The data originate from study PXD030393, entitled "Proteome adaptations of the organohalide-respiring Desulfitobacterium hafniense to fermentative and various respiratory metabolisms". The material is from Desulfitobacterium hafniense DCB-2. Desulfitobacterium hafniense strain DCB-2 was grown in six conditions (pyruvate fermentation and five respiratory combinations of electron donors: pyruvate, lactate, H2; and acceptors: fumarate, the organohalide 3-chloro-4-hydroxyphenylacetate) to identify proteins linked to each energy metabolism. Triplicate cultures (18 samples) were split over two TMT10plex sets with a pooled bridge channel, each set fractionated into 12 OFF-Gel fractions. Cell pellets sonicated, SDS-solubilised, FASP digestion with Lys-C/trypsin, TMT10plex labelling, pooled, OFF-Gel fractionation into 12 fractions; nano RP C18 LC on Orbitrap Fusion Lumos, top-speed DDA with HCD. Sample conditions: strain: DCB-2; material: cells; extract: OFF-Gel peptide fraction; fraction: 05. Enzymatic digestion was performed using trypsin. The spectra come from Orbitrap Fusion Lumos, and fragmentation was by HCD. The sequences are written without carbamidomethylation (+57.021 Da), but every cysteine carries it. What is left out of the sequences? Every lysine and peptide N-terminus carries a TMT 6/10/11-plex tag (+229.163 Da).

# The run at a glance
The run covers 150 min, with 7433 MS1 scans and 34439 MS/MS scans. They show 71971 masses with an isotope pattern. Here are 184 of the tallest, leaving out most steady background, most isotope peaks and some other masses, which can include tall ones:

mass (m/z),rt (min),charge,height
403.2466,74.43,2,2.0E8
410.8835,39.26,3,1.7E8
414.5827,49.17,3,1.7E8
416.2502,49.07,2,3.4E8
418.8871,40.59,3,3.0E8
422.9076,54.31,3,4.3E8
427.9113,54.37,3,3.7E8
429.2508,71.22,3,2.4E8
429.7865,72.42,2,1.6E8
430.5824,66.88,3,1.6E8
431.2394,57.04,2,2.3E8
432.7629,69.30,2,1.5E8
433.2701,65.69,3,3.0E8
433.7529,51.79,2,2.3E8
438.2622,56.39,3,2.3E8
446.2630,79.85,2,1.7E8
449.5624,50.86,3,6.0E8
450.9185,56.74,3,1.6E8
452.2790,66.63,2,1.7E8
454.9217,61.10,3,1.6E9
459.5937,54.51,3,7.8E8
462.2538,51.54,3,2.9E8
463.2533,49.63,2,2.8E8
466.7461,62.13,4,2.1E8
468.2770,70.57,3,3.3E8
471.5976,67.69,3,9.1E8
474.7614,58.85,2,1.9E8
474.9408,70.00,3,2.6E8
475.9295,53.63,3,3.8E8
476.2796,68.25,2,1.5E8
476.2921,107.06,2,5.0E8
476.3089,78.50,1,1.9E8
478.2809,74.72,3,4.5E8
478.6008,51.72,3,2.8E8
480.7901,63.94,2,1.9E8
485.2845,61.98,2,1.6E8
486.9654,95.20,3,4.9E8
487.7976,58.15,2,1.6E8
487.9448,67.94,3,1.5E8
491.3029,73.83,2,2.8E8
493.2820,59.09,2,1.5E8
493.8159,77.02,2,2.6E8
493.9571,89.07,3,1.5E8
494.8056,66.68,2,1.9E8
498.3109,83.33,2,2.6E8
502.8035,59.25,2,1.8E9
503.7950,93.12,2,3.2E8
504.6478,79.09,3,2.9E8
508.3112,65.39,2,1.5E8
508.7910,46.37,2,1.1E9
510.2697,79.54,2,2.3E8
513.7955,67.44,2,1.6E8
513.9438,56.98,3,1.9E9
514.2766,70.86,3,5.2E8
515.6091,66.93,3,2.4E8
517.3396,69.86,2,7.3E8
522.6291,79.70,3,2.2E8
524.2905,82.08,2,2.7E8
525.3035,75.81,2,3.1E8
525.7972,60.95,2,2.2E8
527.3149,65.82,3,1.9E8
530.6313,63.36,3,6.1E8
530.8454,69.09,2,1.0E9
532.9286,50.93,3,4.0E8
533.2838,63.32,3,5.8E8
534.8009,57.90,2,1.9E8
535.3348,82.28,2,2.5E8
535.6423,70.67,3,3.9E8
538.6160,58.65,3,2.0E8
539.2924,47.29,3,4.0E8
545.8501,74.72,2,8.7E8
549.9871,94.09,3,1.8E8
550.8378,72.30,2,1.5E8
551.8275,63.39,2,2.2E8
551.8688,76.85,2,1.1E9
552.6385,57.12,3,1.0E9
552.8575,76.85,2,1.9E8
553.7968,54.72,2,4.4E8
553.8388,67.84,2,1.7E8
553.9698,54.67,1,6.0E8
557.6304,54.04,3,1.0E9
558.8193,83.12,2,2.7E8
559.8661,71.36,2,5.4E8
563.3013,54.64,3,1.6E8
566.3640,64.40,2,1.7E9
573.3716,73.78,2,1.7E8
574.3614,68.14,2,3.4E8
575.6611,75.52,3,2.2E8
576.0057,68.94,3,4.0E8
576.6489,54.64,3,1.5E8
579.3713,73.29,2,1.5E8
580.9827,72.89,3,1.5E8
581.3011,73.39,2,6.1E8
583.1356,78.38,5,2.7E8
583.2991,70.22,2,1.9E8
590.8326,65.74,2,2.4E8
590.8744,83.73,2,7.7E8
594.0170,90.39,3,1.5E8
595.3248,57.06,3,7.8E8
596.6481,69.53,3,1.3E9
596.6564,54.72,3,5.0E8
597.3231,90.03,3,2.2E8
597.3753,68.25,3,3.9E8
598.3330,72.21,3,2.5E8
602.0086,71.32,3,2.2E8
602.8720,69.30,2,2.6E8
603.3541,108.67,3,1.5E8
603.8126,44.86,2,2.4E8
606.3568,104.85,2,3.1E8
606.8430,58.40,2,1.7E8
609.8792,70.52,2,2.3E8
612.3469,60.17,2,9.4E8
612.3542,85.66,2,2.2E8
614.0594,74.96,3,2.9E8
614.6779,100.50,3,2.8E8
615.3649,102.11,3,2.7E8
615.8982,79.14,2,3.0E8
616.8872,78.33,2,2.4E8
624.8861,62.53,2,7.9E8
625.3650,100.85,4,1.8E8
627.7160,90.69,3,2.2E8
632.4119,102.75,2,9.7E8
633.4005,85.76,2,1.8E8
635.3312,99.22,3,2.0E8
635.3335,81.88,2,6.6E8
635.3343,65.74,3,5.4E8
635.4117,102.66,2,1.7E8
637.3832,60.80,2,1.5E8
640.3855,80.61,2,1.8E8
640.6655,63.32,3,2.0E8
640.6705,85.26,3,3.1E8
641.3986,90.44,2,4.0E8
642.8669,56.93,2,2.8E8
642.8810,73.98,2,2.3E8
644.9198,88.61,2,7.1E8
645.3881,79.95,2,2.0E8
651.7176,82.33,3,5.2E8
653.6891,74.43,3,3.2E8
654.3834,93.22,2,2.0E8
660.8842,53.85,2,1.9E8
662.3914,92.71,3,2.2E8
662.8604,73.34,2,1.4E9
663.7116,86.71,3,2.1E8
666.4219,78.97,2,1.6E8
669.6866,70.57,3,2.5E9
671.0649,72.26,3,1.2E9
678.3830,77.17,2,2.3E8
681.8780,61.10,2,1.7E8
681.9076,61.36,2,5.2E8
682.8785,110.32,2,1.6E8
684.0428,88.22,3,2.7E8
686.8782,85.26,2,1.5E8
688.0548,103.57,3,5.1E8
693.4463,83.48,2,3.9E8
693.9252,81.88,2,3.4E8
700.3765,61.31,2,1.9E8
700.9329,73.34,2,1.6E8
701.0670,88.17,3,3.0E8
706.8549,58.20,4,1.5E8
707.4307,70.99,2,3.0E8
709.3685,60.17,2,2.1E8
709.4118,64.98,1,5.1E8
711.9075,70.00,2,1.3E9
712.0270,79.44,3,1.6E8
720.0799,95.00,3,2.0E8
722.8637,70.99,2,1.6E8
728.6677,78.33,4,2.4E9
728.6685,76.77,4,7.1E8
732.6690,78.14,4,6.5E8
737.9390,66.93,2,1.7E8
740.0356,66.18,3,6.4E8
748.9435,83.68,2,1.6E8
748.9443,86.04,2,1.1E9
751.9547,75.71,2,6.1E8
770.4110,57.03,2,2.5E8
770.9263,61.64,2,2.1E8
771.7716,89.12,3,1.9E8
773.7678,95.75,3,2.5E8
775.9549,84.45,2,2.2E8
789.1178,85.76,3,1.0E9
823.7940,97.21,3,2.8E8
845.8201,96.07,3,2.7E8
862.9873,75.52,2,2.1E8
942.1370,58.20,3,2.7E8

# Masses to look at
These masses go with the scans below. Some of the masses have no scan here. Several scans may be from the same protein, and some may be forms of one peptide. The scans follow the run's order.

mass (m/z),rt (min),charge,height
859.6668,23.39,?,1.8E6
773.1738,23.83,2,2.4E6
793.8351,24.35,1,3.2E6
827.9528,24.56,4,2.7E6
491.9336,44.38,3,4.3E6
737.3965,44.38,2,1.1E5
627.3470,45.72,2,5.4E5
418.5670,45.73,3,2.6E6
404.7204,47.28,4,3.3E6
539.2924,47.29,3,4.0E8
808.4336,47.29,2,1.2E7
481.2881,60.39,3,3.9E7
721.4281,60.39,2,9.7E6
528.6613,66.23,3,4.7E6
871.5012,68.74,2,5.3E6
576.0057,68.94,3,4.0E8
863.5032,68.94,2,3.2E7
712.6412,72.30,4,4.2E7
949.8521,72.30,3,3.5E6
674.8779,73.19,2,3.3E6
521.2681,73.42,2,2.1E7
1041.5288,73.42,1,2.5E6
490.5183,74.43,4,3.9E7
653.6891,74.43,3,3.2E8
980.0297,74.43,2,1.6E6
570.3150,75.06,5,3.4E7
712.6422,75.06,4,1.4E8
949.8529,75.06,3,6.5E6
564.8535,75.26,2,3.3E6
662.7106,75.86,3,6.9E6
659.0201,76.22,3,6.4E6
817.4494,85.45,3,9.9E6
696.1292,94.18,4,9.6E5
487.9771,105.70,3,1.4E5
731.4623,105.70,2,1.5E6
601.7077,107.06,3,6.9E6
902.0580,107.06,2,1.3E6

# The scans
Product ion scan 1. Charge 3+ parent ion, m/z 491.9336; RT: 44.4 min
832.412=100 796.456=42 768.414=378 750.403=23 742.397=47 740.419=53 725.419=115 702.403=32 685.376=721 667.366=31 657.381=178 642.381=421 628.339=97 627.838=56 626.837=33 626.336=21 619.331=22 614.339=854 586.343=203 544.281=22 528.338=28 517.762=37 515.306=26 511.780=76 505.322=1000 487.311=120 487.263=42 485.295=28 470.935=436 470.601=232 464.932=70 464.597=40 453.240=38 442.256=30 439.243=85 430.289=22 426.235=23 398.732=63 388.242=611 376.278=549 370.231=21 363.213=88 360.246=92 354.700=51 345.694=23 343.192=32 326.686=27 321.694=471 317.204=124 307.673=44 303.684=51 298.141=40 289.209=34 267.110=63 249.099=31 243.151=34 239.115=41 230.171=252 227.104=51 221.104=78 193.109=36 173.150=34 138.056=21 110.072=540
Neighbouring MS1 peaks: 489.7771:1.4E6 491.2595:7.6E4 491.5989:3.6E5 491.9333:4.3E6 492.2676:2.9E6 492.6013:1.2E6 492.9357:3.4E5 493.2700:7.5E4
Leading candidate: SAPEAM(ox)HEK
Confidence: very strong
From: Carbon monoxide dehydrogenase (Dhaf_2798, B8FXA3)
Annotated peaks:
  110.072 imm H
  227.104 internal PE
  230.171 whole tag
  239.115 internal HE-28
  249.099 internal HE-18
  267.110 internal HE
  289.209 a1
  298.141 internal APE
  317.204 b1
  321.694 y3^2
  360.246 a2
  370.231 b2-18
  376.278 y1
  388.242 b2
  470.601 p-64^3
  485.295 b3
  487.311 y2-18
  505.322 y2
  586.343 a4
  614.339 b4
  642.381 y3
  657.381 a5
  667.366 b5-18
  685.376 b5
  725.419 y4-64
  768.414 b6-64
  796.456 y5-64
  832.412 b6

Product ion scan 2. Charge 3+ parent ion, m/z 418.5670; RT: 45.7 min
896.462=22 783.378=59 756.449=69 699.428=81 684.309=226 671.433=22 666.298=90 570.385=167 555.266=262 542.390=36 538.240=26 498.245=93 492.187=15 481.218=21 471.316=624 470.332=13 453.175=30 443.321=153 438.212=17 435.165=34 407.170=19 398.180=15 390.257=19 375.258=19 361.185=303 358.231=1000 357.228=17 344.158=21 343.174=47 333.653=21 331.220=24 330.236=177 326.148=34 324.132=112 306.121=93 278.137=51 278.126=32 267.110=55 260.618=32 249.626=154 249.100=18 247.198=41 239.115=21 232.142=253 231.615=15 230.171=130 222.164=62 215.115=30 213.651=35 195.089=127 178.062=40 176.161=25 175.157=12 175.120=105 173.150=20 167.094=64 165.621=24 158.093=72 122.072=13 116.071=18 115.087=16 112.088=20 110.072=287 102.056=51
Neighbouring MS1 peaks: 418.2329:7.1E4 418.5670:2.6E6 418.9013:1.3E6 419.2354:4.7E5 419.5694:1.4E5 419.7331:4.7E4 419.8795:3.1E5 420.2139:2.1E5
Leading candidate: QIVEGHEGR
Confidence: very strong
From: histidine kinase (Dhaf_2920, B8FYM0)
Annotated peaks:
  102.056 imm E
  110.072 imm H
  112.088 imm R-17
  158.093 y1-17
  167.094 internal GH-28
  175.120 y1
  195.089 internal GH
  215.115 y2-17
  230.171 whole tag
  232.142 y2
  239.115 internal HE-28
  249.100 internal HE-18
  249.626 y4^2
  267.110 internal HE
  278.137 y5^2
  306.121 internal EGH-18
  324.132 internal EGH
  330.236 a1
  333.653 y6-18^2
  343.174 y3-18
  344.158 y3-17
  358.231 b1
  361.185 y3
  443.321 a2
  453.175 internal EGHE
  471.316 b2
  481.218 y4-17
  498.245 y4
  538.240 y5-17
  542.390 a3
  555.266 y5
  570.385 b3
  666.298 y6-18
  671.433 a4
  684.309 y6
  699.428 b4
  756.449 b5
  783.378 y7
  896.462 y8

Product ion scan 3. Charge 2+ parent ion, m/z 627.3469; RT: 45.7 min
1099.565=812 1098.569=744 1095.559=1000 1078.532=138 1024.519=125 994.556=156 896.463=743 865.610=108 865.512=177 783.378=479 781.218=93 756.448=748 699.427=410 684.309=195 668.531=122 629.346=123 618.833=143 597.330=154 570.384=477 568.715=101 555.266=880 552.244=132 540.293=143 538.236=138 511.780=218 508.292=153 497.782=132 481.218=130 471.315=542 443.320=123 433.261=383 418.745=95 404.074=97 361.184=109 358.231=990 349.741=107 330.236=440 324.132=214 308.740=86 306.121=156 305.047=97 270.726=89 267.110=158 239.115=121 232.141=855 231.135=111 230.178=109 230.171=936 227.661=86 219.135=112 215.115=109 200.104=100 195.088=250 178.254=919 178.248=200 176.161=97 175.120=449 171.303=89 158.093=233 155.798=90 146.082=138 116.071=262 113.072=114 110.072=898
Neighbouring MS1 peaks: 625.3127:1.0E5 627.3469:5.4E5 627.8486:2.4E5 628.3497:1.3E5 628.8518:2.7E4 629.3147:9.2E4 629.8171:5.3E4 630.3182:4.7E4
The same neutral mass as scan 2, at another charge and at about the same time. The peaks in common include scan 2's b5, y1, y2, y3, y5, y6, y7 and y8.
Leading candidate: QIVEGHEGR
Confidence: very strong
From: histidine kinase (Dhaf_2920, B8FYM0)
Annotated peaks:
  110.072 imm H
  158.093 y1-17
  175.120 y1
  195.088 internal GH
  215.115 y2-17
  230.171 whole tag
  232.141 y2
  239.115 internal HE-28
  267.110 internal HE
  306.121 internal EGH-18
  324.132 internal EGH
  330.236 a1
  358.231 b1
  361.184 y3
  443.320 a2
  471.315 b2
  481.218 y4-17
  511.780 b7^2
  538.236 y5-17
  540.293 b8^2
  555.266 y5
  570.384 b3
  618.833 p-17^2
  684.309 y6
  699.427 b4
  756.448 b5
  783.378 y7
  896.463 y8

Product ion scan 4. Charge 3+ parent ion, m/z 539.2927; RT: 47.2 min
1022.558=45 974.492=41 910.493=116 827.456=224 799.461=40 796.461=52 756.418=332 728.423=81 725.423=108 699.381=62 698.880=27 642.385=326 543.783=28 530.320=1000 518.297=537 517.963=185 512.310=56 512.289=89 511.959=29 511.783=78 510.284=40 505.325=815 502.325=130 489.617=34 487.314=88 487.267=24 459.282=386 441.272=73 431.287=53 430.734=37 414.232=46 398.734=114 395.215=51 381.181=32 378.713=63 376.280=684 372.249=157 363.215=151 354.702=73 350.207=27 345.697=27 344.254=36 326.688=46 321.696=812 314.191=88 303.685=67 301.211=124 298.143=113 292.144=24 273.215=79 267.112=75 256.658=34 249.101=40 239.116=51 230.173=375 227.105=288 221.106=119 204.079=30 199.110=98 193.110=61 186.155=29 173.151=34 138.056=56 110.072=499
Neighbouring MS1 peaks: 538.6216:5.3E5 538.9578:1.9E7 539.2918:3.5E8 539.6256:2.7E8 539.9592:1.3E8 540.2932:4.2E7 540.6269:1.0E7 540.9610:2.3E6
Against scan 1, the neutral mass is about 142.08 Da heavier. Recurring here: that scan's y1, y2, y3 and y3^2. Shifted by that mass: that scan's b1 to 459.282 (b3 here), b2 to 530.320 (b4 here), b4 to 756.418 (b6 here), b5 to 827.456 (b7 here), b6 to 974.492 (b8 here).
Leading candidate: AASAPEAM(ox)HEK
Confidence: very strong
From: Carbon monoxide dehydrogenase (Dhaf_2798, B8FXA3)
Annotated peaks:
  110.072 imm H
  199.110 internal PE-28
  227.105 internal PE
  230.173 whole tag
  239.116 internal HE-28
  249.101 internal HE-18
  267.112 internal HE
  273.215 a1
  298.143 internal APE
  301.211 b1
  321.696 y3^2
  344.254 a2
  363.215 y4-64^2
  372.249 b2
  376.280 y1
  395.215 y4^2
  398.734 y5-64^2
  430.734 y5^2
  431.287 a3
  441.272 b3-18
  459.282 b3
  487.314 y2-18
  502.325 a4
  505.325 y2
  511.783 y7-64^2
  512.289 y7-64^2 M+1
  512.310 b4-18
  517.963 p-64^3
  530.320 b4
  543.783 y7^2
  642.385 y3
  725.423 y4-64
  728.423 a6
  756.418 b6
  796.461 y5-64
  799.461 a7
  827.456 b7
  910.493 b8-64
  974.492 b8
  1022.558 y7-64

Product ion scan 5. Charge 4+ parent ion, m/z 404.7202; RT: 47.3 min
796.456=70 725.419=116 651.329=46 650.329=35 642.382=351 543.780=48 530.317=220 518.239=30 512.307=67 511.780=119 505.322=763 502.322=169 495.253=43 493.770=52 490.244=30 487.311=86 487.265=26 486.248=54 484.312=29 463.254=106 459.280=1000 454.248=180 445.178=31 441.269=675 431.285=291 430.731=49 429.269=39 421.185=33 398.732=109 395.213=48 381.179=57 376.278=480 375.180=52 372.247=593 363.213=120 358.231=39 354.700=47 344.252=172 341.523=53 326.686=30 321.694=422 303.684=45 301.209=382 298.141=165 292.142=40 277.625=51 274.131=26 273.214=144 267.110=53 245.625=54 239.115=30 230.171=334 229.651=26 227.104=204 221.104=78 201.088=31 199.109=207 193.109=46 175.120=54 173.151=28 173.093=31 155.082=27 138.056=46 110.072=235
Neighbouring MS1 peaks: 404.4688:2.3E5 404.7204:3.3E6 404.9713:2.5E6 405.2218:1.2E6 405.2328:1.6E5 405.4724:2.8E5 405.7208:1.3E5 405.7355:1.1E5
Same neutral mass as scan 4, in a different charge state and at about the same time. Shared peaks include scan 4's b4, y1, y2, y3, y3^2, y4^2, y5^2 and y7^2.
Leading candidate: AASAPEAM(ox)HEK
Confidence: very strong
From: Carbon monoxide dehydrogenase (Dhaf_2798, B8FXA3)
Annotated peaks:
  110.072 imm H
  173.093 internal EA-28
  199.109 internal PE-28
  201.088 internal EA
  227.104 internal PE
  230.171 whole tag
  239.115 internal HE-28
  267.110 internal HE
  273.214 a1
  298.141 internal APE
  301.209 b1
  321.694 y3^2
  344.252 a2
  363.213 y4-64^2
  372.247 b2
  376.278 y1
  395.213 y4^2
  398.732 y5-64^2
  430.731 y5^2
  431.285 a3
  441.269 b3-18
  445.178 internal PEAM(ox)
  459.280 b3
  463.254 y6-64^2
  486.248 y6-18^2
  487.311 y2-18
  495.253 y6^2
  502.322 a4
  505.322 y2
  511.780 y7-64^2
  512.307 b4-18
  530.317 b4
  543.780 y7^2
  642.382 y3
  725.419 y4-64
  796.456 y5-64

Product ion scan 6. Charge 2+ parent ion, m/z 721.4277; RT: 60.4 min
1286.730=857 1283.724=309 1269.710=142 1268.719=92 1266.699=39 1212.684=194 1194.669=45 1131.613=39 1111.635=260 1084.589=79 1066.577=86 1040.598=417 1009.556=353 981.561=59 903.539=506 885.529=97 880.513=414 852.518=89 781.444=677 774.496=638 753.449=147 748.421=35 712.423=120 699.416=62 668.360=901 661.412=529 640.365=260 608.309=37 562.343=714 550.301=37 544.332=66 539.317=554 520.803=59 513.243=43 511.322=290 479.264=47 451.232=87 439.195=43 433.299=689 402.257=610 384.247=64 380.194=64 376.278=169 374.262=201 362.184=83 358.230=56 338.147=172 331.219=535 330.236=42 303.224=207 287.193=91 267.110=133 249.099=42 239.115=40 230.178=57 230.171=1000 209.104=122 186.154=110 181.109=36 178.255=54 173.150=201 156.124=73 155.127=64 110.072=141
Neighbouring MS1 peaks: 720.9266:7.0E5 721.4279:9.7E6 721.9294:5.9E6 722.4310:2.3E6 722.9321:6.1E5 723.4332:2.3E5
Leading candidate: TAHELVEGK
Confidence: very strong
From: Carbon monoxide dehydrogenase (Dhaf_2798, B8FXA3)
Annotated peaks:
  110.072 imm H
  181.109 internal AH-28
  209.104 internal AH
  230.171 whole tag
  239.115 internal HE-28
  249.099 internal HE-18
  267.110 internal HE
  303.224 a1
  331.219 b1
  338.147 internal AHE
  362.184 internal HEL-18
  374.262 a2
  376.278 y1
  380.194 internal HEL
  384.247 b2-18
  402.257 b2
  433.299 y2
  451.232 internal AHEL
  479.264 internal HELV
  511.322 a3
  520.803 y7^2
  539.317 b3
  544.332 y3-18
  562.343 y3
  640.365 a4
  661.412 y4
  668.360 b4
  712.423 p-18^2
  753.449 a5
  774.496 y5
  781.444 b5
  852.518 a6
  880.513 b6
  885.529 y6-18
  903.539 y6
  981.561 a7
  1009.556 b7
  1040.598 y7
  1066.577 b8
  1111.635 y8

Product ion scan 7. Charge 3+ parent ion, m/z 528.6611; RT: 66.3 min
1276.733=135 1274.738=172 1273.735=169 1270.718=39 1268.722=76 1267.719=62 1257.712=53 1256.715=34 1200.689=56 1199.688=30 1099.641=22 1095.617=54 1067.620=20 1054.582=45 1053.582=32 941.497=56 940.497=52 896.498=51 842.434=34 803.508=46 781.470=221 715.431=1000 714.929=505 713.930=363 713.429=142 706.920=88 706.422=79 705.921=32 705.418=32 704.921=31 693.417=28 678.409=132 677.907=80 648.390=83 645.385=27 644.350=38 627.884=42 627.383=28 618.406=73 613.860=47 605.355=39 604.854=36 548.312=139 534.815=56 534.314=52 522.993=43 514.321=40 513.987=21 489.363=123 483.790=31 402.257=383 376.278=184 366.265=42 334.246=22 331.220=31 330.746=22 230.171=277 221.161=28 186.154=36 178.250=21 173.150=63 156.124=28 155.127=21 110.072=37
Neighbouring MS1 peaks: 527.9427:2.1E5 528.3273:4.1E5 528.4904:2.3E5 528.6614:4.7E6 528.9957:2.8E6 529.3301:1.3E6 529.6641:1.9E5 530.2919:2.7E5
Leading candidate: TKDYEIK
Confidence: very strong
From: Carbon monoxide dehydrogenase (Dhaf_2798, B8FXA3)
Annotated peaks:
  230.171 whole tag
  331.220 b1
  376.278 y1
  402.257 b3^2
  483.790 b4^2
  489.363 y2
  548.312 b5^2
  604.854 b6^2
  605.355 b6^2 M+1
  618.406 y3
  627.383 y6^2
  627.884 y6^2 M+1
  781.470 y4
  803.508 b3
  896.498 y5
  1067.620 a5
  1095.617 b5

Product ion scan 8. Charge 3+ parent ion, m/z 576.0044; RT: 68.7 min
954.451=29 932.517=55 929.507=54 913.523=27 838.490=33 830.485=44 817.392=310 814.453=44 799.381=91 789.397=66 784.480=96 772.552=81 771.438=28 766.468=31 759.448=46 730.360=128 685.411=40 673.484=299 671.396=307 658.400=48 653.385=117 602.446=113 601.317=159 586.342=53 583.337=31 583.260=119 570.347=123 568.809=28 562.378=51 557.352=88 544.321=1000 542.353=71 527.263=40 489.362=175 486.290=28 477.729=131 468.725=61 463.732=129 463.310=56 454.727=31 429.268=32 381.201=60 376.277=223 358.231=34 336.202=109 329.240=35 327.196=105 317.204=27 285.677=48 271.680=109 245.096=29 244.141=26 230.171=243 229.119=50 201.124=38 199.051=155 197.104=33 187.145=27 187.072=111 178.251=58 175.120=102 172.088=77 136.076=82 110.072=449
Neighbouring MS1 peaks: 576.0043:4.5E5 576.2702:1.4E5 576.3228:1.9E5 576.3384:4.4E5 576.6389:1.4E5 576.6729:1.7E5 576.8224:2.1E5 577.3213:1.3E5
Leading candidate: QQDESHVAILK
Confidence: very strong
From: Carbon monoxide dehydrogenase (Dhaf_2798, B8FXA3)
Annotated peaks:
  110.072 imm H
  230.171 whole tag
  358.231 b1
  376.277 y1
  468.725 b6-18^2
  477.729 b6^2
  486.290 b2
  489.362 y2
  527.263 b7^2
  601.317 b3
  602.446 y3
  673.484 y4
  730.360 b4
  772.552 y5
  789.397 a5
  799.381 b5-18
  817.392 b5
  954.451 b6

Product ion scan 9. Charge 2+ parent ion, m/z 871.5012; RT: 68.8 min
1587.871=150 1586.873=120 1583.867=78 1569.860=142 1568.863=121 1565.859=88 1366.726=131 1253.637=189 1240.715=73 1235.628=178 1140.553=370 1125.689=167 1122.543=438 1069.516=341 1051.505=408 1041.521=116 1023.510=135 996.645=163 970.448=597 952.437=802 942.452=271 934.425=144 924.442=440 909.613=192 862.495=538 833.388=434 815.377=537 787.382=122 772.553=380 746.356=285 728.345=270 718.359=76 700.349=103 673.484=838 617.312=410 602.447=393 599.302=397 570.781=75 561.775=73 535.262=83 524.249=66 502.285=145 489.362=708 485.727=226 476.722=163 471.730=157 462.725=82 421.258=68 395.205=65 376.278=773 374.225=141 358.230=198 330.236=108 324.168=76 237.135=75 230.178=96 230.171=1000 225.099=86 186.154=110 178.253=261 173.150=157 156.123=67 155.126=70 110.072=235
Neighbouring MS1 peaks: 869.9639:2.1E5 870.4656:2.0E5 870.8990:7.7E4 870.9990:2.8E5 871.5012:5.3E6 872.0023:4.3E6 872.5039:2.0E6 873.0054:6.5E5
Leading candidate: no peptide assigned

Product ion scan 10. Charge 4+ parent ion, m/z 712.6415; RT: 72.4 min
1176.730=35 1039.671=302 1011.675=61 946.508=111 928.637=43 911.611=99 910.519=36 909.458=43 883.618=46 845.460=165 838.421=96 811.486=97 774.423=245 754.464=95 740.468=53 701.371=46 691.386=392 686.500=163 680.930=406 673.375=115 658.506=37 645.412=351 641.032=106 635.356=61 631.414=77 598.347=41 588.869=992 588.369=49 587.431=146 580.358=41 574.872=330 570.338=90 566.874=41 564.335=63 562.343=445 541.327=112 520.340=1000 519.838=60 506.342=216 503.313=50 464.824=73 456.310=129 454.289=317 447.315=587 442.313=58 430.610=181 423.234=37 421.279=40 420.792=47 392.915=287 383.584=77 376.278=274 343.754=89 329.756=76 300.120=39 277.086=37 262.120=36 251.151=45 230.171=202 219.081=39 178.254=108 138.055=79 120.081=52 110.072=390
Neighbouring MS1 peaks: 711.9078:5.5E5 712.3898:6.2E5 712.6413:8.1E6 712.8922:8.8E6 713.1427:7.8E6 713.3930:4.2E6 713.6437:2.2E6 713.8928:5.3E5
Leading candidate: KVPGAQHLAFNSETAM(ox)EDAK
Confidence: very strong
From: Carbon monoxide dehydrogenase (Dhaf_2798, B8FXA3)
Annotated peaks:
  110.072 imm H
  120.081 imm F
  219.081 internal AM(ox)
  230.171 whole tag
  251.151 internal HL
  262.120 internal FN
  277.086 internal M(ox)E
  343.754 b2^2
  376.278 y1
  392.915 b7^3
  420.792 b4^2
  430.610 b8^3
  447.315 y2
  454.289 b9^3
  456.310 b5^2
  503.313 b10^3
  520.340 b6^2
  541.327 b11^3
  562.343 y3
  570.338 b12^3
  580.358 b7-17^2
  587.431 b1
  588.869 b7^2
  645.412 b8^2
  658.506 a2
  673.375 y4-18
  680.930 b9^2
  686.500 b2
  691.386 y4
  754.464 b10^2
  774.423 y5-64
  811.486 b11^2
  838.421 y5
  845.460 y6-64
  883.618 a5
  909.458 y6
  910.519 b13-18^2
  911.611 b5
  946.508 y7-64
  1011.675 a6
  1039.671 b6
  1176.730 b7

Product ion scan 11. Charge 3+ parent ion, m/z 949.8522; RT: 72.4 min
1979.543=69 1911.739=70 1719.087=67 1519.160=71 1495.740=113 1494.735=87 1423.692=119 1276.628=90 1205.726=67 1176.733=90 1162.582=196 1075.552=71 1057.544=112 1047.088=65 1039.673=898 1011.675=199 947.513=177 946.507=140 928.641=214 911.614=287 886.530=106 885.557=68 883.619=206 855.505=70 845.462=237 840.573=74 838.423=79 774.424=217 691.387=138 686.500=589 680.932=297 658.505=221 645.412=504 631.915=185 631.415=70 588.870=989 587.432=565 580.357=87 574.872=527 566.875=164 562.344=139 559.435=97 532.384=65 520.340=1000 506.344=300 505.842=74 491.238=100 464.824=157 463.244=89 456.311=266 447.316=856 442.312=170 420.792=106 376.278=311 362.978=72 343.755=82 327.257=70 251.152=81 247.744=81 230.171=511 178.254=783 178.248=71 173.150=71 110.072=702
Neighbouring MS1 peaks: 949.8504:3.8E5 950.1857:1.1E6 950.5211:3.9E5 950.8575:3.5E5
Same neutral mass as scan 10, at another charge and at about the same time. Recurring here: scan 10's b7^2, b8^2, b9^2, y1, y2, y3, y4 and y5.
Leading candidate: KVPGAQHLAFNSETAM(ox)EDAK
Confidence: very strong
From: Carbon monoxide dehydrogenase (Dhaf_2798, B8FXA3)
Annotated peaks:
  110.072 imm H
  230.171 whole tag
  251.152 internal HL
  343.755 b2^2
  376.278 y1
  420.792 b4^2
  447.316 y2
  456.311 b5^2
  491.238 internal PGAQH
  520.340 b6^2
  559.435 a1
  562.344 y3
  580.357 b7-17^2
  587.432 b1
  588.870 b7^2
  645.412 b8^2
  658.505 a2
  680.932 b9^2
  686.500 b2
  691.387 y4
  774.424 y5-64
  838.423 y5
  840.573 b4
  845.462 y6-64
  883.619 a5
  911.614 b5
  946.507 y7-64
  1011.675 a6
  1039.673 b6
  1075.552 y8-64
  1162.582 y9-64
  1176.733 b7
  1276.628 y10-64
  1423.692 y11-64
  1494.735 y12-64
  1495.740 y12-64 M+1

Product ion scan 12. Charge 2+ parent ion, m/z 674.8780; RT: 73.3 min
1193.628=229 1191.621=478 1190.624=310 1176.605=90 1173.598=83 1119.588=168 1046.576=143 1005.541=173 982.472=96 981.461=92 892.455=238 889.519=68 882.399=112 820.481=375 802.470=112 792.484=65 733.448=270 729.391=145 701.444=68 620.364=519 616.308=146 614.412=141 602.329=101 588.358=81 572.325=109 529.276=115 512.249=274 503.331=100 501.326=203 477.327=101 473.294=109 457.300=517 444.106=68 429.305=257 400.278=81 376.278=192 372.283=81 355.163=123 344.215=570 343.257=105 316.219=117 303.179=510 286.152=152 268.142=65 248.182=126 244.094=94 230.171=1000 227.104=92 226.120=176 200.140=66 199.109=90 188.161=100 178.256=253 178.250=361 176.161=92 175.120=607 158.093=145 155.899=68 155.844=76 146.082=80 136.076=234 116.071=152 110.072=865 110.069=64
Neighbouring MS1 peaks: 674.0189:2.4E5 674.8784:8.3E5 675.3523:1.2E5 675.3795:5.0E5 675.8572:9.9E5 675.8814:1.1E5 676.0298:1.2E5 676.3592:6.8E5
Leading candidate: NIYLSPEQR
Confidence: very strong
From: Pantothenate synthetase (panC, B8FZE0)
Annotated peaks:
  136.076 imm Y
  158.093 y1-17
  175.120 y1
  199.109 internal PE-28
  227.104 internal PE
  230.171 whole tag
  286.152 y2-17
  303.179 y2
  316.219 a1
  344.215 b1
  355.163 internal PEQ
  429.305 a2
  457.300 b2
  512.249 y4-17
  529.276 y4
  616.308 y5
  620.364 b3
  729.391 y6
  733.448 b4
  792.484 a5
  802.470 b5-18
  820.481 b5
  892.455 y7
  1005.541 y8
  1046.576 b7

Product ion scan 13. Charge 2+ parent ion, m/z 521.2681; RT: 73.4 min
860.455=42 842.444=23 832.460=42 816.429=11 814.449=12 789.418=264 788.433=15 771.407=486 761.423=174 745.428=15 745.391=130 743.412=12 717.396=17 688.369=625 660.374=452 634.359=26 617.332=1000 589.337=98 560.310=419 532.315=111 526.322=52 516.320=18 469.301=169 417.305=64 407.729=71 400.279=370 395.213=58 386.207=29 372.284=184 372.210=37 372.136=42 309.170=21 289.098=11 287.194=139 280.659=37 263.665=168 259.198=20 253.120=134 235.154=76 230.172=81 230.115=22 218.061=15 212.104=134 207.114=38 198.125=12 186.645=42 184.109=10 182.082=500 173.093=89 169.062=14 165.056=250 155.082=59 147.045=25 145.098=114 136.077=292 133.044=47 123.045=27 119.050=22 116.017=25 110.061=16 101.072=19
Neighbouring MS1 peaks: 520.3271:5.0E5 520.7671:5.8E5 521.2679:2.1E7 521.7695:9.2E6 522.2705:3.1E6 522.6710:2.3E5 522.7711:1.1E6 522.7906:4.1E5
Leading candidate: GICGATAY
Confidence: very strong
From: Carbon monoxide dehydrogenase (Dhaf_2798, B8FXA3)
Annotated peaks:
  133.044 imm C(cam)
  136.077 imm Y
  145.098 internal AT-28
  155.082 internal AT-18
  173.093 internal AT
  182.082 y1
  212.104 internal GAT-18
  218.061 internal CG
  230.115 internal GAT
  230.172 whole tag
  253.120 y2
  259.198 a1
  287.194 b1
  289.098 internal CGA
  372.284 a2
  400.279 b2
  532.315 a3
  560.310 b3
  589.337 a4
  617.332 b4
  660.374 a5
  688.369 b5
  761.423 a6
  771.407 b6-18
  789.418 b6
  832.460 a7
  842.444 b7-18
  860.455 b7

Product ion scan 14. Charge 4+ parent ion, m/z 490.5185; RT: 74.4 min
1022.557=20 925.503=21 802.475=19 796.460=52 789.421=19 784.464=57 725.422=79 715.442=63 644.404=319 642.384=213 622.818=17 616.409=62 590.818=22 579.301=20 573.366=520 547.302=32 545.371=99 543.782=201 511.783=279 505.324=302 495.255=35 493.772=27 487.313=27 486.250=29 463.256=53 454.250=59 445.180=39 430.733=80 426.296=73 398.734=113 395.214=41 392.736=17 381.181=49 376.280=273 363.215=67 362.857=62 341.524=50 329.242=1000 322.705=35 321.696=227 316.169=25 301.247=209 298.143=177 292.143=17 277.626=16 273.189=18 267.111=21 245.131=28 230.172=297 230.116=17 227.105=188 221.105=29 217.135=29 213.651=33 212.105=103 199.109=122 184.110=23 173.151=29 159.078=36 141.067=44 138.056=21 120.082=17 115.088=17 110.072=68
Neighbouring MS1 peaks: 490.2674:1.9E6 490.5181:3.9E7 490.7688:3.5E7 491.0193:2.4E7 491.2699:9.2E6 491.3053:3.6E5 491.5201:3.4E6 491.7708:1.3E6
Relative to scan 4, this peptide measures about 343.19 Da heavier. The peaks in common include that scan's y1, y2, y3, y3^2, y4^2, y5^2 and y7^2. Shifted by that mass: that scan's b1 to 644.404 (b4 here), b2 to 715.442 (b5 here), b3 to 802.475 (b6 here).
Leading candidate: VPFAASAPEAM(ox)HEK
Confidence: very strong
From: Carbon monoxide dehydrogenase (Dhaf_2798, B8FXA3)
Annotated peaks:
  110.072 imm H
  120.082 imm F
  141.067 internal AS-18
  159.078 internal AS
  199.109 internal PE-28
  212.105 internal AAS-18
  217.135 internal PF-28
  227.105 internal PE
  230.116 internal AAS
  230.172 whole tag
  245.131 internal PF
  267.111 internal HE
  298.143 internal APE
  301.247 a1
  316.169 internal PFA
  321.696 y3^2
  329.242 b1
  362.857 y7^3
  363.215 y4-64^2
  376.280 y1
  395.214 y4^2
  398.734 y5-64^2
  426.296 b2
  430.733 y5^2
  445.180 internal PEAM(ox)
  463.256 y6-64^2
  486.250 y6-18^2
  487.313 y2-18
  495.255 y6^2
  505.324 y2
  511.783 y7-64^2
  543.782 y7^2
  545.371 a3
  547.302 y8-64^2
  573.366 b3
  579.301 y8^2
  590.818 y9-64^2
  616.409 a4
  622.818 y9^2
  642.384 y3
  644.404 b4
  715.442 b5
  725.422 y4-64
  784.464 b6-18
  789.421 y4
  796.460 y5-64
  802.475 b6
  925.503 y6-64
  1022.557 y7-64

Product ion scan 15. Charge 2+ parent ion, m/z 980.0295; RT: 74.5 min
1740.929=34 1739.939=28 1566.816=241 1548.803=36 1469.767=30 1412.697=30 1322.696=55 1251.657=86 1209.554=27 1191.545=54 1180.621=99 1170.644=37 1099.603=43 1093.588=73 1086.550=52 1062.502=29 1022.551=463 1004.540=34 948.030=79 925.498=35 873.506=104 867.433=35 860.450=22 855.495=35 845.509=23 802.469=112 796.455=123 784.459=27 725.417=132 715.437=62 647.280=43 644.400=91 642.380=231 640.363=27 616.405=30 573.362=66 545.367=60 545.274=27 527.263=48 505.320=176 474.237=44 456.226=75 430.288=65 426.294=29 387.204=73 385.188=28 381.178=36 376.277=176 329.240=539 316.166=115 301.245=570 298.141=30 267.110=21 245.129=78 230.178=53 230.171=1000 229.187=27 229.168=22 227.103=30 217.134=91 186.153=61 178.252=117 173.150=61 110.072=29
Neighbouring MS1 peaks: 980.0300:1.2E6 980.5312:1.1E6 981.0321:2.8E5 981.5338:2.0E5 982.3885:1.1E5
The same neutral mass as scan 14, in a different charge state and at about the same time. Shared peaks include that scan's b2, b3, b4, b5, b6, y1, y2 and y3.
Leading candidate: VPFAASAPEAM(ox)HEK
Confidence: very strong
From: Carbon monoxide dehydrogenase (Dhaf_2798, B8FXA3)
Annotated peaks:
  110.072 imm H
  230.171 whole tag
  298.141 internal APE
  301.245 a1
  316.166 internal PFA
  329.240 b1
  376.277 y1
  387.204 internal PFAA
  426.294 b2
  474.237 internal PFAAS
  505.320 y2
  545.274 internal PFAASA
  545.367 a3
  573.362 b3
  616.405 a4
  642.380 y3
  644.400 b4
  715.437 b5
  725.417 y4-64
  784.459 b6-18
  796.455 y5-64
  802.469 b6
  845.509 a7
  855.495 b7-18
  860.450 y5
  873.506 b7
  925.498 y6-64
  948.030 p-64^2
  1022.551 y7-64
  1086.550 y7
  1093.588 y8-64
  1099.603 b9
  1170.644 b10
  1180.621 y9-64
  1251.657 y10-64
  1322.696 y11-64
  1469.767 y12-64
  1566.816 y13-64

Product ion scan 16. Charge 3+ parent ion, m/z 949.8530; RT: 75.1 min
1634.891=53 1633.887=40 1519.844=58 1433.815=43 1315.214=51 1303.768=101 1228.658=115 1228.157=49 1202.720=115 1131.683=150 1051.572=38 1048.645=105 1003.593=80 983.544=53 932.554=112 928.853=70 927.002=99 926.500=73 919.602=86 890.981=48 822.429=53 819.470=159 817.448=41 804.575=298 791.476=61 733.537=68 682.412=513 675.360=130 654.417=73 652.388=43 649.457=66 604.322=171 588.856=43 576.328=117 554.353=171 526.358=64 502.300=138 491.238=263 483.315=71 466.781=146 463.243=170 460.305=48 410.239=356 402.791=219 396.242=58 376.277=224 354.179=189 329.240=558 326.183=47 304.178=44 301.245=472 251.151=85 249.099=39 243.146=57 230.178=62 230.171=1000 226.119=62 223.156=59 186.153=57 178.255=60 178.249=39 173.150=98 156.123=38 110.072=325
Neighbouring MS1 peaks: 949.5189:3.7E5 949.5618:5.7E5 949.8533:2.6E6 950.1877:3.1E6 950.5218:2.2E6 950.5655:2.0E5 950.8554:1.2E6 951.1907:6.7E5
Leading candidate: VPGAQHLAFNSETAM(ox)EDAKK
Confidence: very strong
From: Carbon monoxide dehydrogenase (Dhaf_2798, B8FXA3)
Annotated peaks:
  110.072 imm H
  223.156 internal HL-28
  226.119 internal PGA
  230.171 whole tag
  251.151 internal HL
  301.245 a1
  329.240 b1
  354.179 internal PGAQ
  376.277 y1
  402.791 y3^2
  410.239 b6^2
  460.305 y4^2
  466.781 b7^2
  483.315 b3
  491.238 internal PGAQH
  502.300 b8^2
  526.358 a4
  554.353 b4
  604.322 internal PGAQHL
  654.417 a5
  682.412 b5
  733.537 y2
  791.476 a6
  804.575 y3
  819.470 b6
  919.602 y4
  932.554 b7
  1003.593 b8
  1048.645 y5
  1131.683 y6-64
  1202.720 y7-64
  1303.768 y8-64
  1519.844 y10-64
  1633.887 y11-64
  1634.891 y11-64 M+1

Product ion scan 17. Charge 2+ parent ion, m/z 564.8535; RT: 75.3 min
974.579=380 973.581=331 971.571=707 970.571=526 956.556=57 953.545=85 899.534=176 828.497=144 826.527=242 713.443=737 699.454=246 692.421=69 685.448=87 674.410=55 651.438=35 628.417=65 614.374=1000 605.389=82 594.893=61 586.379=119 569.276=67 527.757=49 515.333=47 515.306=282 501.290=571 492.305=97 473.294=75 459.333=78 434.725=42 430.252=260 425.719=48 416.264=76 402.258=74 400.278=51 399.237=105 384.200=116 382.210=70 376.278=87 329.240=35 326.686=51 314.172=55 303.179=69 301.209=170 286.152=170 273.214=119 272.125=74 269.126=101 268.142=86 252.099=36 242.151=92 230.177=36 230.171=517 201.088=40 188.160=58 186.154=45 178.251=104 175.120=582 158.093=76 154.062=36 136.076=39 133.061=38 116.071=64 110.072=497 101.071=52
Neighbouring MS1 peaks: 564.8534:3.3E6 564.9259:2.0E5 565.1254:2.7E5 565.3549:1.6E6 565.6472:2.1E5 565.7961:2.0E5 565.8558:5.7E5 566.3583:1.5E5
Leading candidate: AEALVLQR
Confidence: very strong
From: Pantothenate synthetase (panC, B8FZE0)
Annotated peaks:
  101.071 imm Q
  158.093 y1-17
  175.120 y1
  201.088 internal EA
  230.171 whole tag
  242.151 internal LQ
  273.214 a1
  286.152 y2-17
  301.209 b1
  303.179 y2
  314.172 internal EAL
  399.237 y3-17
  402.258 a2
  416.264 y3
  430.252 b2
  473.294 a3
  501.290 b3
  515.333 y4
  586.379 a4
  614.374 b4
  628.417 y5
  685.448 a5
  699.454 y6
  713.443 b5
  826.527 b6
  828.497 y7

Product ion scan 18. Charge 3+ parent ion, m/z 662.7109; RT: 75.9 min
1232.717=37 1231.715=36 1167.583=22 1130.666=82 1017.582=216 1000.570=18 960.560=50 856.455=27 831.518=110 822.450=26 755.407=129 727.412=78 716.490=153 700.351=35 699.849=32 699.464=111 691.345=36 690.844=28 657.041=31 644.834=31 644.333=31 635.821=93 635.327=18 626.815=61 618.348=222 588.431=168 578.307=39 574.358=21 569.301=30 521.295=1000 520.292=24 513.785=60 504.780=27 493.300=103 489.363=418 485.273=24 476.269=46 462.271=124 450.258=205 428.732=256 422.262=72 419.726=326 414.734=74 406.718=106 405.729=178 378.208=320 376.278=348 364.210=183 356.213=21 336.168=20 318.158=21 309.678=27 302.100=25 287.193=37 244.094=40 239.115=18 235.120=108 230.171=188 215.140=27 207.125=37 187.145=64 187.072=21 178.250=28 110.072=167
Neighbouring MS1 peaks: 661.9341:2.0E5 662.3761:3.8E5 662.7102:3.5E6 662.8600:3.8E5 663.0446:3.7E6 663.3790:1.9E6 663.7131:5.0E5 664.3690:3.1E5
Leading candidate: GYAPHTLGEDQVLK
Confidence: very strong
From: Uncharacterized protein (Dhaf_0102, B8FY66)
Annotated peaks:
  110.072 imm H
  187.072 internal GE
  187.145 internal TL-28
  207.125 internal PH-28
  215.140 internal TL
  230.171 whole tag
  235.120 internal PH
  239.115 internal HT
  244.094 internal DQ
  287.193 b1
  302.100 internal GED
  318.158 internal PHT-18
  336.168 internal PHT
  376.278 y1
  378.208 b5^2
  419.726 b6-18^2
  422.262 a2
  428.732 b6^2
  450.258 b2
  476.269 b7-18^2
  485.273 b7^2
  489.363 y2
  493.300 a3
  504.780 b8-18^2
  513.785 b8^2
  521.295 b3
  569.301 b9-18^2
  578.307 b9^2
  588.431 y3
  618.348 b4
  626.815 b10-18^2
  635.821 b10^2
  657.041 p-17^3
  690.844 b11-18^2
  691.345 b11-18^2 M+1
  699.464 y4-17
  699.849 b11^2
  700.351 b11^2 M+1
  716.490 y4
  727.412 a5
  755.407 b5
  831.518 y5
  856.455 b6
  960.560 y6
  1017.582 y7
  1130.666 y8
  1231.715 y9
  1232.717 y9 M+1

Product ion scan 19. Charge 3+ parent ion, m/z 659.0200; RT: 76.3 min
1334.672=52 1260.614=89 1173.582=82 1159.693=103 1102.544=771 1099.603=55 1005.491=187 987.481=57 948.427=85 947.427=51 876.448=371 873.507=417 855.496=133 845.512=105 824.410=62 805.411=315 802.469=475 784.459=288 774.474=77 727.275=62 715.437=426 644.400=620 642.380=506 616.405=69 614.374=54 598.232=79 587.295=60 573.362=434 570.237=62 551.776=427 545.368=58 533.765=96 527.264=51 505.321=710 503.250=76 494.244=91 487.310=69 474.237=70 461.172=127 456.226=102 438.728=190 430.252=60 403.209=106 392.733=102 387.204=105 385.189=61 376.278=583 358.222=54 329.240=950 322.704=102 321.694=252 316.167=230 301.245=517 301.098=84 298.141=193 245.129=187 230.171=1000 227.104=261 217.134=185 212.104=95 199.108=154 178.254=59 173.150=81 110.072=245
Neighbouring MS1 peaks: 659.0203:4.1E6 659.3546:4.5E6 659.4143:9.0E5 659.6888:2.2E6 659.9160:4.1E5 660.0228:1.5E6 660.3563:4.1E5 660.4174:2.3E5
Compared with scan 14, this peptide measures about 15.99 Da heavier. Recurring here: that scan's b3, b4, b5, b6, y1, y2, y3 and y3^2. Shifted by that mass, divided by the ion's charge: that scan's y4 to 805.411, y4^2 to 403.209, y5^2 to 438.728, y6^2 to 503.250, y7^2 to 551.776.
Leading candidate: VPFAASAPEAM(diox)HEK
Confidence: strong
From: Carbon monoxide dehydrogenase (Dhaf_2798, B8FXA3)
Annotated peaks:
  110.072 imm H
  199.108 internal PE-28
  217.134 internal PF-28
  227.104 internal PE
  230.171 whole tag
  245.129 internal PF
  298.141 internal APE
  301.098 internal M(diox)H
  301.245 a1
  316.167 internal PFA
  321.694 y3^2
  329.240 b1
  376.278 y1
  387.204 internal PFAA
  403.209 y4^2
  438.728 y5^2
  461.172 internal PEAM(diox)
  474.237 internal PFAAS
  487.310 y2-18
  494.244 y6-18^2
  503.250 y6^2
  505.321 y2
  545.368 a3
  551.776 y7^2
  573.362 b3
  587.295 y8^2
  598.232 internal PEAM(diox)H
  616.405 a4
  642.380 y3
  644.400 b4
  715.437 b5
  727.275 internal PEAM(diox)HE
  774.474 a6
  784.459 b6-18
  802.469 b6
  805.411 y4
  845.512 a7
  855.496 b7-18
  873.507 b7
  876.448 y5
  987.481 y6-18
  1005.491 y6
  1099.603 b9
  1102.544 y7
  1173.582 y8
  1260.614 y9

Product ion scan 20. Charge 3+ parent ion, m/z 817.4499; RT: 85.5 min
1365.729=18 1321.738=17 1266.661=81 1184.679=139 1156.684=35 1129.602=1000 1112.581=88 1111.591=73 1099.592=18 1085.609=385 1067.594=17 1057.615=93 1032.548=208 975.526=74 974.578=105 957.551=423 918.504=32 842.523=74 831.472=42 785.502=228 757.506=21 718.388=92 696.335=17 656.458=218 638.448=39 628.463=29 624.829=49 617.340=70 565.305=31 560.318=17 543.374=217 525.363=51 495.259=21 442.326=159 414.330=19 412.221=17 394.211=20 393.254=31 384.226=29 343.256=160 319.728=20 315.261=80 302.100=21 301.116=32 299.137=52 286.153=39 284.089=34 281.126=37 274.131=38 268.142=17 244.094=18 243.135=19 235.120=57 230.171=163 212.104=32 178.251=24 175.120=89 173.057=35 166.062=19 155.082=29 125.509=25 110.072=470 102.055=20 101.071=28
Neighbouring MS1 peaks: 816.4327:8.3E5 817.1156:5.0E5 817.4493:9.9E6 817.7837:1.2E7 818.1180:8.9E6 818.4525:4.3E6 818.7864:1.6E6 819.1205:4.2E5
Leading candidate: IVTLEGDQVHPGGSLTGGSLQR
Confidence: very strong
From: Chromosome partition protein Smc (smc, B8FRR8)
Annotated peaks:
  101.071 imm Q
  102.055 imm E
  110.072 imm H
  155.082 internal PG
  173.057 internal GD
  175.120 y1
  212.104 internal PGG
  230.171 whole tag
  235.120 internal HP
  243.135 internal LE
  244.094 internal DQ
  284.089 internal EGD-18
  286.153 y2-17
  299.137 internal PGGS
  301.116 internal GDQ
  302.100 internal EGD
  315.261 a1
  343.256 b1
  412.221 internal PGGSL
  414.330 a2
  442.326 b2
  525.363 b3-18
  543.374 b3
  560.318 y5
  565.305 y12^2
  617.340 y6
  624.829 y13-18^2
  628.463 a4
  638.448 b4-18
  656.458 b4
  718.388 y7
  757.506 a5
  785.502 b5
  831.472 y8
  842.523 b6
  918.504 y9
  957.551 b7
  975.526 y10
  1032.548 y11
  1057.615 a8
  1067.594 b8-18
  1085.609 b8
  1111.591 y12-18
  1112.581 y12-17
  1129.602 y12
  1156.684 a9
  1184.679 b9
  1266.661 y13
  1321.738 b10
  1365.729 y14

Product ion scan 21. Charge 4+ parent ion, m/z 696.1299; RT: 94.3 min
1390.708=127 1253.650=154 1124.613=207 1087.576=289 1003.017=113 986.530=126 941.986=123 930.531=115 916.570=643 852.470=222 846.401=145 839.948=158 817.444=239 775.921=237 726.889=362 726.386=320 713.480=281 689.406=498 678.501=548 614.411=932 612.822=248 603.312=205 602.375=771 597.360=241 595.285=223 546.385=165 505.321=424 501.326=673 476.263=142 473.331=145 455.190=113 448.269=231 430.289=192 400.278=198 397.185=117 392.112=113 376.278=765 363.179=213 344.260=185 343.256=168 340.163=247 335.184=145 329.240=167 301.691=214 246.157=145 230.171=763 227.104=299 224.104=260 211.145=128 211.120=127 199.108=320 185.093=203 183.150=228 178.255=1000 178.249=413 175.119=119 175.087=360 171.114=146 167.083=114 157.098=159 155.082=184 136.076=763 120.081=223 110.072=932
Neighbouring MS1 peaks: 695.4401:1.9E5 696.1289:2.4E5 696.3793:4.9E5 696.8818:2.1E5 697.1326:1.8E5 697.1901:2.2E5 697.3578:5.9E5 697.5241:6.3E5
Leading candidate: SIALVPTM(ox)GYLHEGHLTLVEEAR
Confidence: very strong
From: Pantothenate synthetase (panC, B8FZE0)
Annotated peaks:
  110.072 imm H
  136.076 imm Y
  175.119 y1
  230.171 whole tag
  246.157 y2
  430.289 b2
  473.331 a3
  501.326 b3
  603.312 y5
  614.411 b4
  713.480 b5
  817.444 y7
  930.531 y8
  1124.613 y10
  1253.650 y11
  1390.708 y12

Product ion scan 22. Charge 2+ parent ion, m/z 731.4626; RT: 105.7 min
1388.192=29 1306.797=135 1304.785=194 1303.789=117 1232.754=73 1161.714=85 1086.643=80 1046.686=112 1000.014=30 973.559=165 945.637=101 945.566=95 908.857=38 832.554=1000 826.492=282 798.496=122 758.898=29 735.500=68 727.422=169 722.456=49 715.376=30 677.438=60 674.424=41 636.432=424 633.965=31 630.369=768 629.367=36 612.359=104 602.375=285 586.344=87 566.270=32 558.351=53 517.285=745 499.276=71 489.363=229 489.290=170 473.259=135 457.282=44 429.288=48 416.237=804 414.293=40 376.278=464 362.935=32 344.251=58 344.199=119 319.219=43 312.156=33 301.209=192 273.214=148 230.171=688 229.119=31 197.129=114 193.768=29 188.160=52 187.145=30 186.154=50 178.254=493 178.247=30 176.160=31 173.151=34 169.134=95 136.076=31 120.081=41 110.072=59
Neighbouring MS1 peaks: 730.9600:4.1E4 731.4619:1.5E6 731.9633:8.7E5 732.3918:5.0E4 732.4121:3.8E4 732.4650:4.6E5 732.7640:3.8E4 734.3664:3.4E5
Leading candidate: ADTLPVFLK
Confidence: very strong
From: Chromosome partition protein Smc (smc, B8FRR8)
Annotated peaks:
  120.081 imm F
  169.134 internal PV-28
  197.129 internal PV
  230.171 whole tag
  273.214 a1
  301.209 b1
  344.199 internal PVF
  376.278 y1
  416.237 b2
  457.282 internal LPVF
  489.290 a3
  489.363 y2
  499.276 b3-18
  517.285 b3
  602.375 a4
  612.359 b4-18
  630.369 b4
  636.432 y3
  722.456 p-18^2
  727.422 b5
  735.500 y4
  798.496 a6
  826.492 b6
  832.554 y5
  945.566 a7
  945.637 y6
  973.559 b7
  1046.686 y7
  1086.643 b8
  1161.714 y8

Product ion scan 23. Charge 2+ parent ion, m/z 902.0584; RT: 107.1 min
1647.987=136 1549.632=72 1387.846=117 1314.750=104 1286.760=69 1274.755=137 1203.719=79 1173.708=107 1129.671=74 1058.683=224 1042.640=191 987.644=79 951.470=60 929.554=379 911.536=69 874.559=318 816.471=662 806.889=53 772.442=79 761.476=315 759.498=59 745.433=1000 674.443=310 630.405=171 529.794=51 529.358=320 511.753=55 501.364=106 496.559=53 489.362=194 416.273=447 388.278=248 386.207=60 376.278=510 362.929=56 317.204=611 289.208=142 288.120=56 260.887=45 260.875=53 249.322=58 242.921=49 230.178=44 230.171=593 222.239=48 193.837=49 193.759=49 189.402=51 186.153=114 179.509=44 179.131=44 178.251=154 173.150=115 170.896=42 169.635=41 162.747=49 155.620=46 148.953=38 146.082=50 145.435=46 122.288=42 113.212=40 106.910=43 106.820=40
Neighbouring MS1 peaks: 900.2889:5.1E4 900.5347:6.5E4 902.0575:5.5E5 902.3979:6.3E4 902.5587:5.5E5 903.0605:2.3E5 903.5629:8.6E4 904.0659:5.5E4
Leading candidate: SVLTDAILSGQIK
Confidence: very strong
From: Carbon monoxide dehydrogenase (Dhaf_2798, B8FXA3)
Annotated peaks:
  230.171 whole tag
  288.120 internal TDA
  289.208 a1
  317.204 b1
  376.278 y1
  386.207 internal LSGQ
  388.278 a2
  416.273 b2
  489.362 y2
  501.364 a3
  529.358 b3
  630.405 b4
  674.443 y4
  745.433 b5
  761.476 y5
  816.471 b6
  874.559 y6
  911.536 b7-18
  929.554 b7
  987.644 y7
  1042.640 b8
  1058.683 y8
  1129.671 b9
  1173.708 y9
  1274.755 y10
  1286.760 a11
  1314.750 b11
  1387.846 y11

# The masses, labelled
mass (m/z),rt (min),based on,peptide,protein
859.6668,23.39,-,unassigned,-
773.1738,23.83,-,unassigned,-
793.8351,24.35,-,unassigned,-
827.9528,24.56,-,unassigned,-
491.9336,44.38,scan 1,SAPEAM(ox)HEK,Carbon monoxide dehydrogenase (B8FXA3)
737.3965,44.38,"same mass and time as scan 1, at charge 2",SAPEAM(ox)HEK,Carbon monoxide dehydrogenase (B8FXA3)
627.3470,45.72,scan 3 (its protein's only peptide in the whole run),QIVEGHEGR,histidine kinase (B8FYM0) (rests on one peptide)
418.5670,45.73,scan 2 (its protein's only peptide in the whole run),QIVEGHEGR,histidine kinase (B8FYM0) (rests on one peptide)
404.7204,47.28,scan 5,AASAPEAM(ox)HEK,Carbon monoxide dehydrogenase (B8FXA3)
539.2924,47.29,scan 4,AASAPEAM(ox)HEK,Carbon monoxide dehydrogenase (B8FXA3)
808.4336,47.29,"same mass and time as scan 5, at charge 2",AASAPEAM(ox)HEK,Carbon monoxide dehydrogenase (B8FXA3)
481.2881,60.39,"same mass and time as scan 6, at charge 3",TAHELVEGK,Carbon monoxide dehydrogenase (B8FXA3)
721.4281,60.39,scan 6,TAHELVEGK,Carbon monoxide dehydrogenase (B8FXA3)
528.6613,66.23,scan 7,TKDYEIK,Carbon monoxide dehydrogenase (B8FXA3)
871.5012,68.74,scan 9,unassigned,-
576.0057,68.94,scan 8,QQDESHVAILK,Carbon monoxide dehydrogenase (B8FXA3)
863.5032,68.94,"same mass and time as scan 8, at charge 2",QQDESHVAILK,Carbon monoxide dehydrogenase (B8FXA3)
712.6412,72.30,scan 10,KVPGAQHLAFNSETAM(ox)EDAK,Carbon monoxide dehydrogenase (B8FXA3)
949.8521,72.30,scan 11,KVPGAQHLAFNSETAM(ox)EDAK,Carbon monoxide dehydrogenase (B8FXA3)
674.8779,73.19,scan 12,NIYLSPEQR,panC
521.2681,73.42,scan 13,GICGATAY,Carbon monoxide dehydrogenase (B8FXA3)
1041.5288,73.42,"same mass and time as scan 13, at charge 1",GICGATAY,Carbon monoxide dehydrogenase (B8FXA3)
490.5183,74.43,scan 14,VPFAASAPEAM(ox)HEK,Carbon monoxide dehydrogenase (B8FXA3)
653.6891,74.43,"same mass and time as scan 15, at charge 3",VPFAASAPEAM(ox)HEK,Carbon monoxide dehydrogenase (B8FXA3)
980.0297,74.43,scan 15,VPFAASAPEAM(ox)HEK,Carbon monoxide dehydrogenase (B8FXA3)
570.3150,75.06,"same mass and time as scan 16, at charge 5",VPGAQHLAFNSETAM(ox)EDAKK,Carbon monoxide dehydrogenase (B8FXA3)
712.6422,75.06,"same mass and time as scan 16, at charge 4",VPGAQHLAFNSETAM(ox)EDAKK,Carbon monoxide dehydrogenase (B8FXA3)
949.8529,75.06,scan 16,VPGAQHLAFNSETAM(ox)EDAKK,Carbon monoxide dehydrogenase (B8FXA3)
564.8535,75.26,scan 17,AEALVLQR,panC
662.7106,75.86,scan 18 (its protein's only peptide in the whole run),GYAPHTLGEDQVLK,Uncharacterized protein (B8FY66) (rests on one peptide)
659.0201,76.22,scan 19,VPFAASAPEAM(diox)HEK,Carbon monoxide dehydrogenase (B8FXA3)
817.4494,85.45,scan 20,IVTLEGDQVHPGGSLTGGSLQR,smc
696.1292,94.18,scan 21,SIALVPTM(ox)GYLHEGHLTLVEEAR,panC
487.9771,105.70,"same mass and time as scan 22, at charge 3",ADTLPVFLK,smc
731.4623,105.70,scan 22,ADTLPVFLK,smc
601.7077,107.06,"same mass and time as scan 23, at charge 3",SVLTDAILSGQIK,Carbon monoxide dehydrogenase (B8FXA3)
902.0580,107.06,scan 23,SVLTDAILSGQIK,Carbon monoxide dehydrogenase (B8FXA3)

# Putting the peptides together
- Scans 1, 4, 5, 6, 7, 8, 10, 11, 13, 14, 15, 16, 19 and 23: 10 peptides of Carbon monoxide dehydrogenase (Dhaf_2798, B8FXA3). These scans cover residues 88-95, 123-138, 378-398, 447-459, 473-483 and 572-585 of its 672 residues.
- Scans 12, 17 and 21: 3 peptides of Pantothenate synthetase (panC, B8FZE0). These scans cover residues 23-45 and 188-204 of its 282 residues.
- Scans 20 and 22: 2 peptides of Chromosome partition protein Smc (smc, B8FRR8). These scans cover residues 4-12 and 657-678 of its 1198 residues.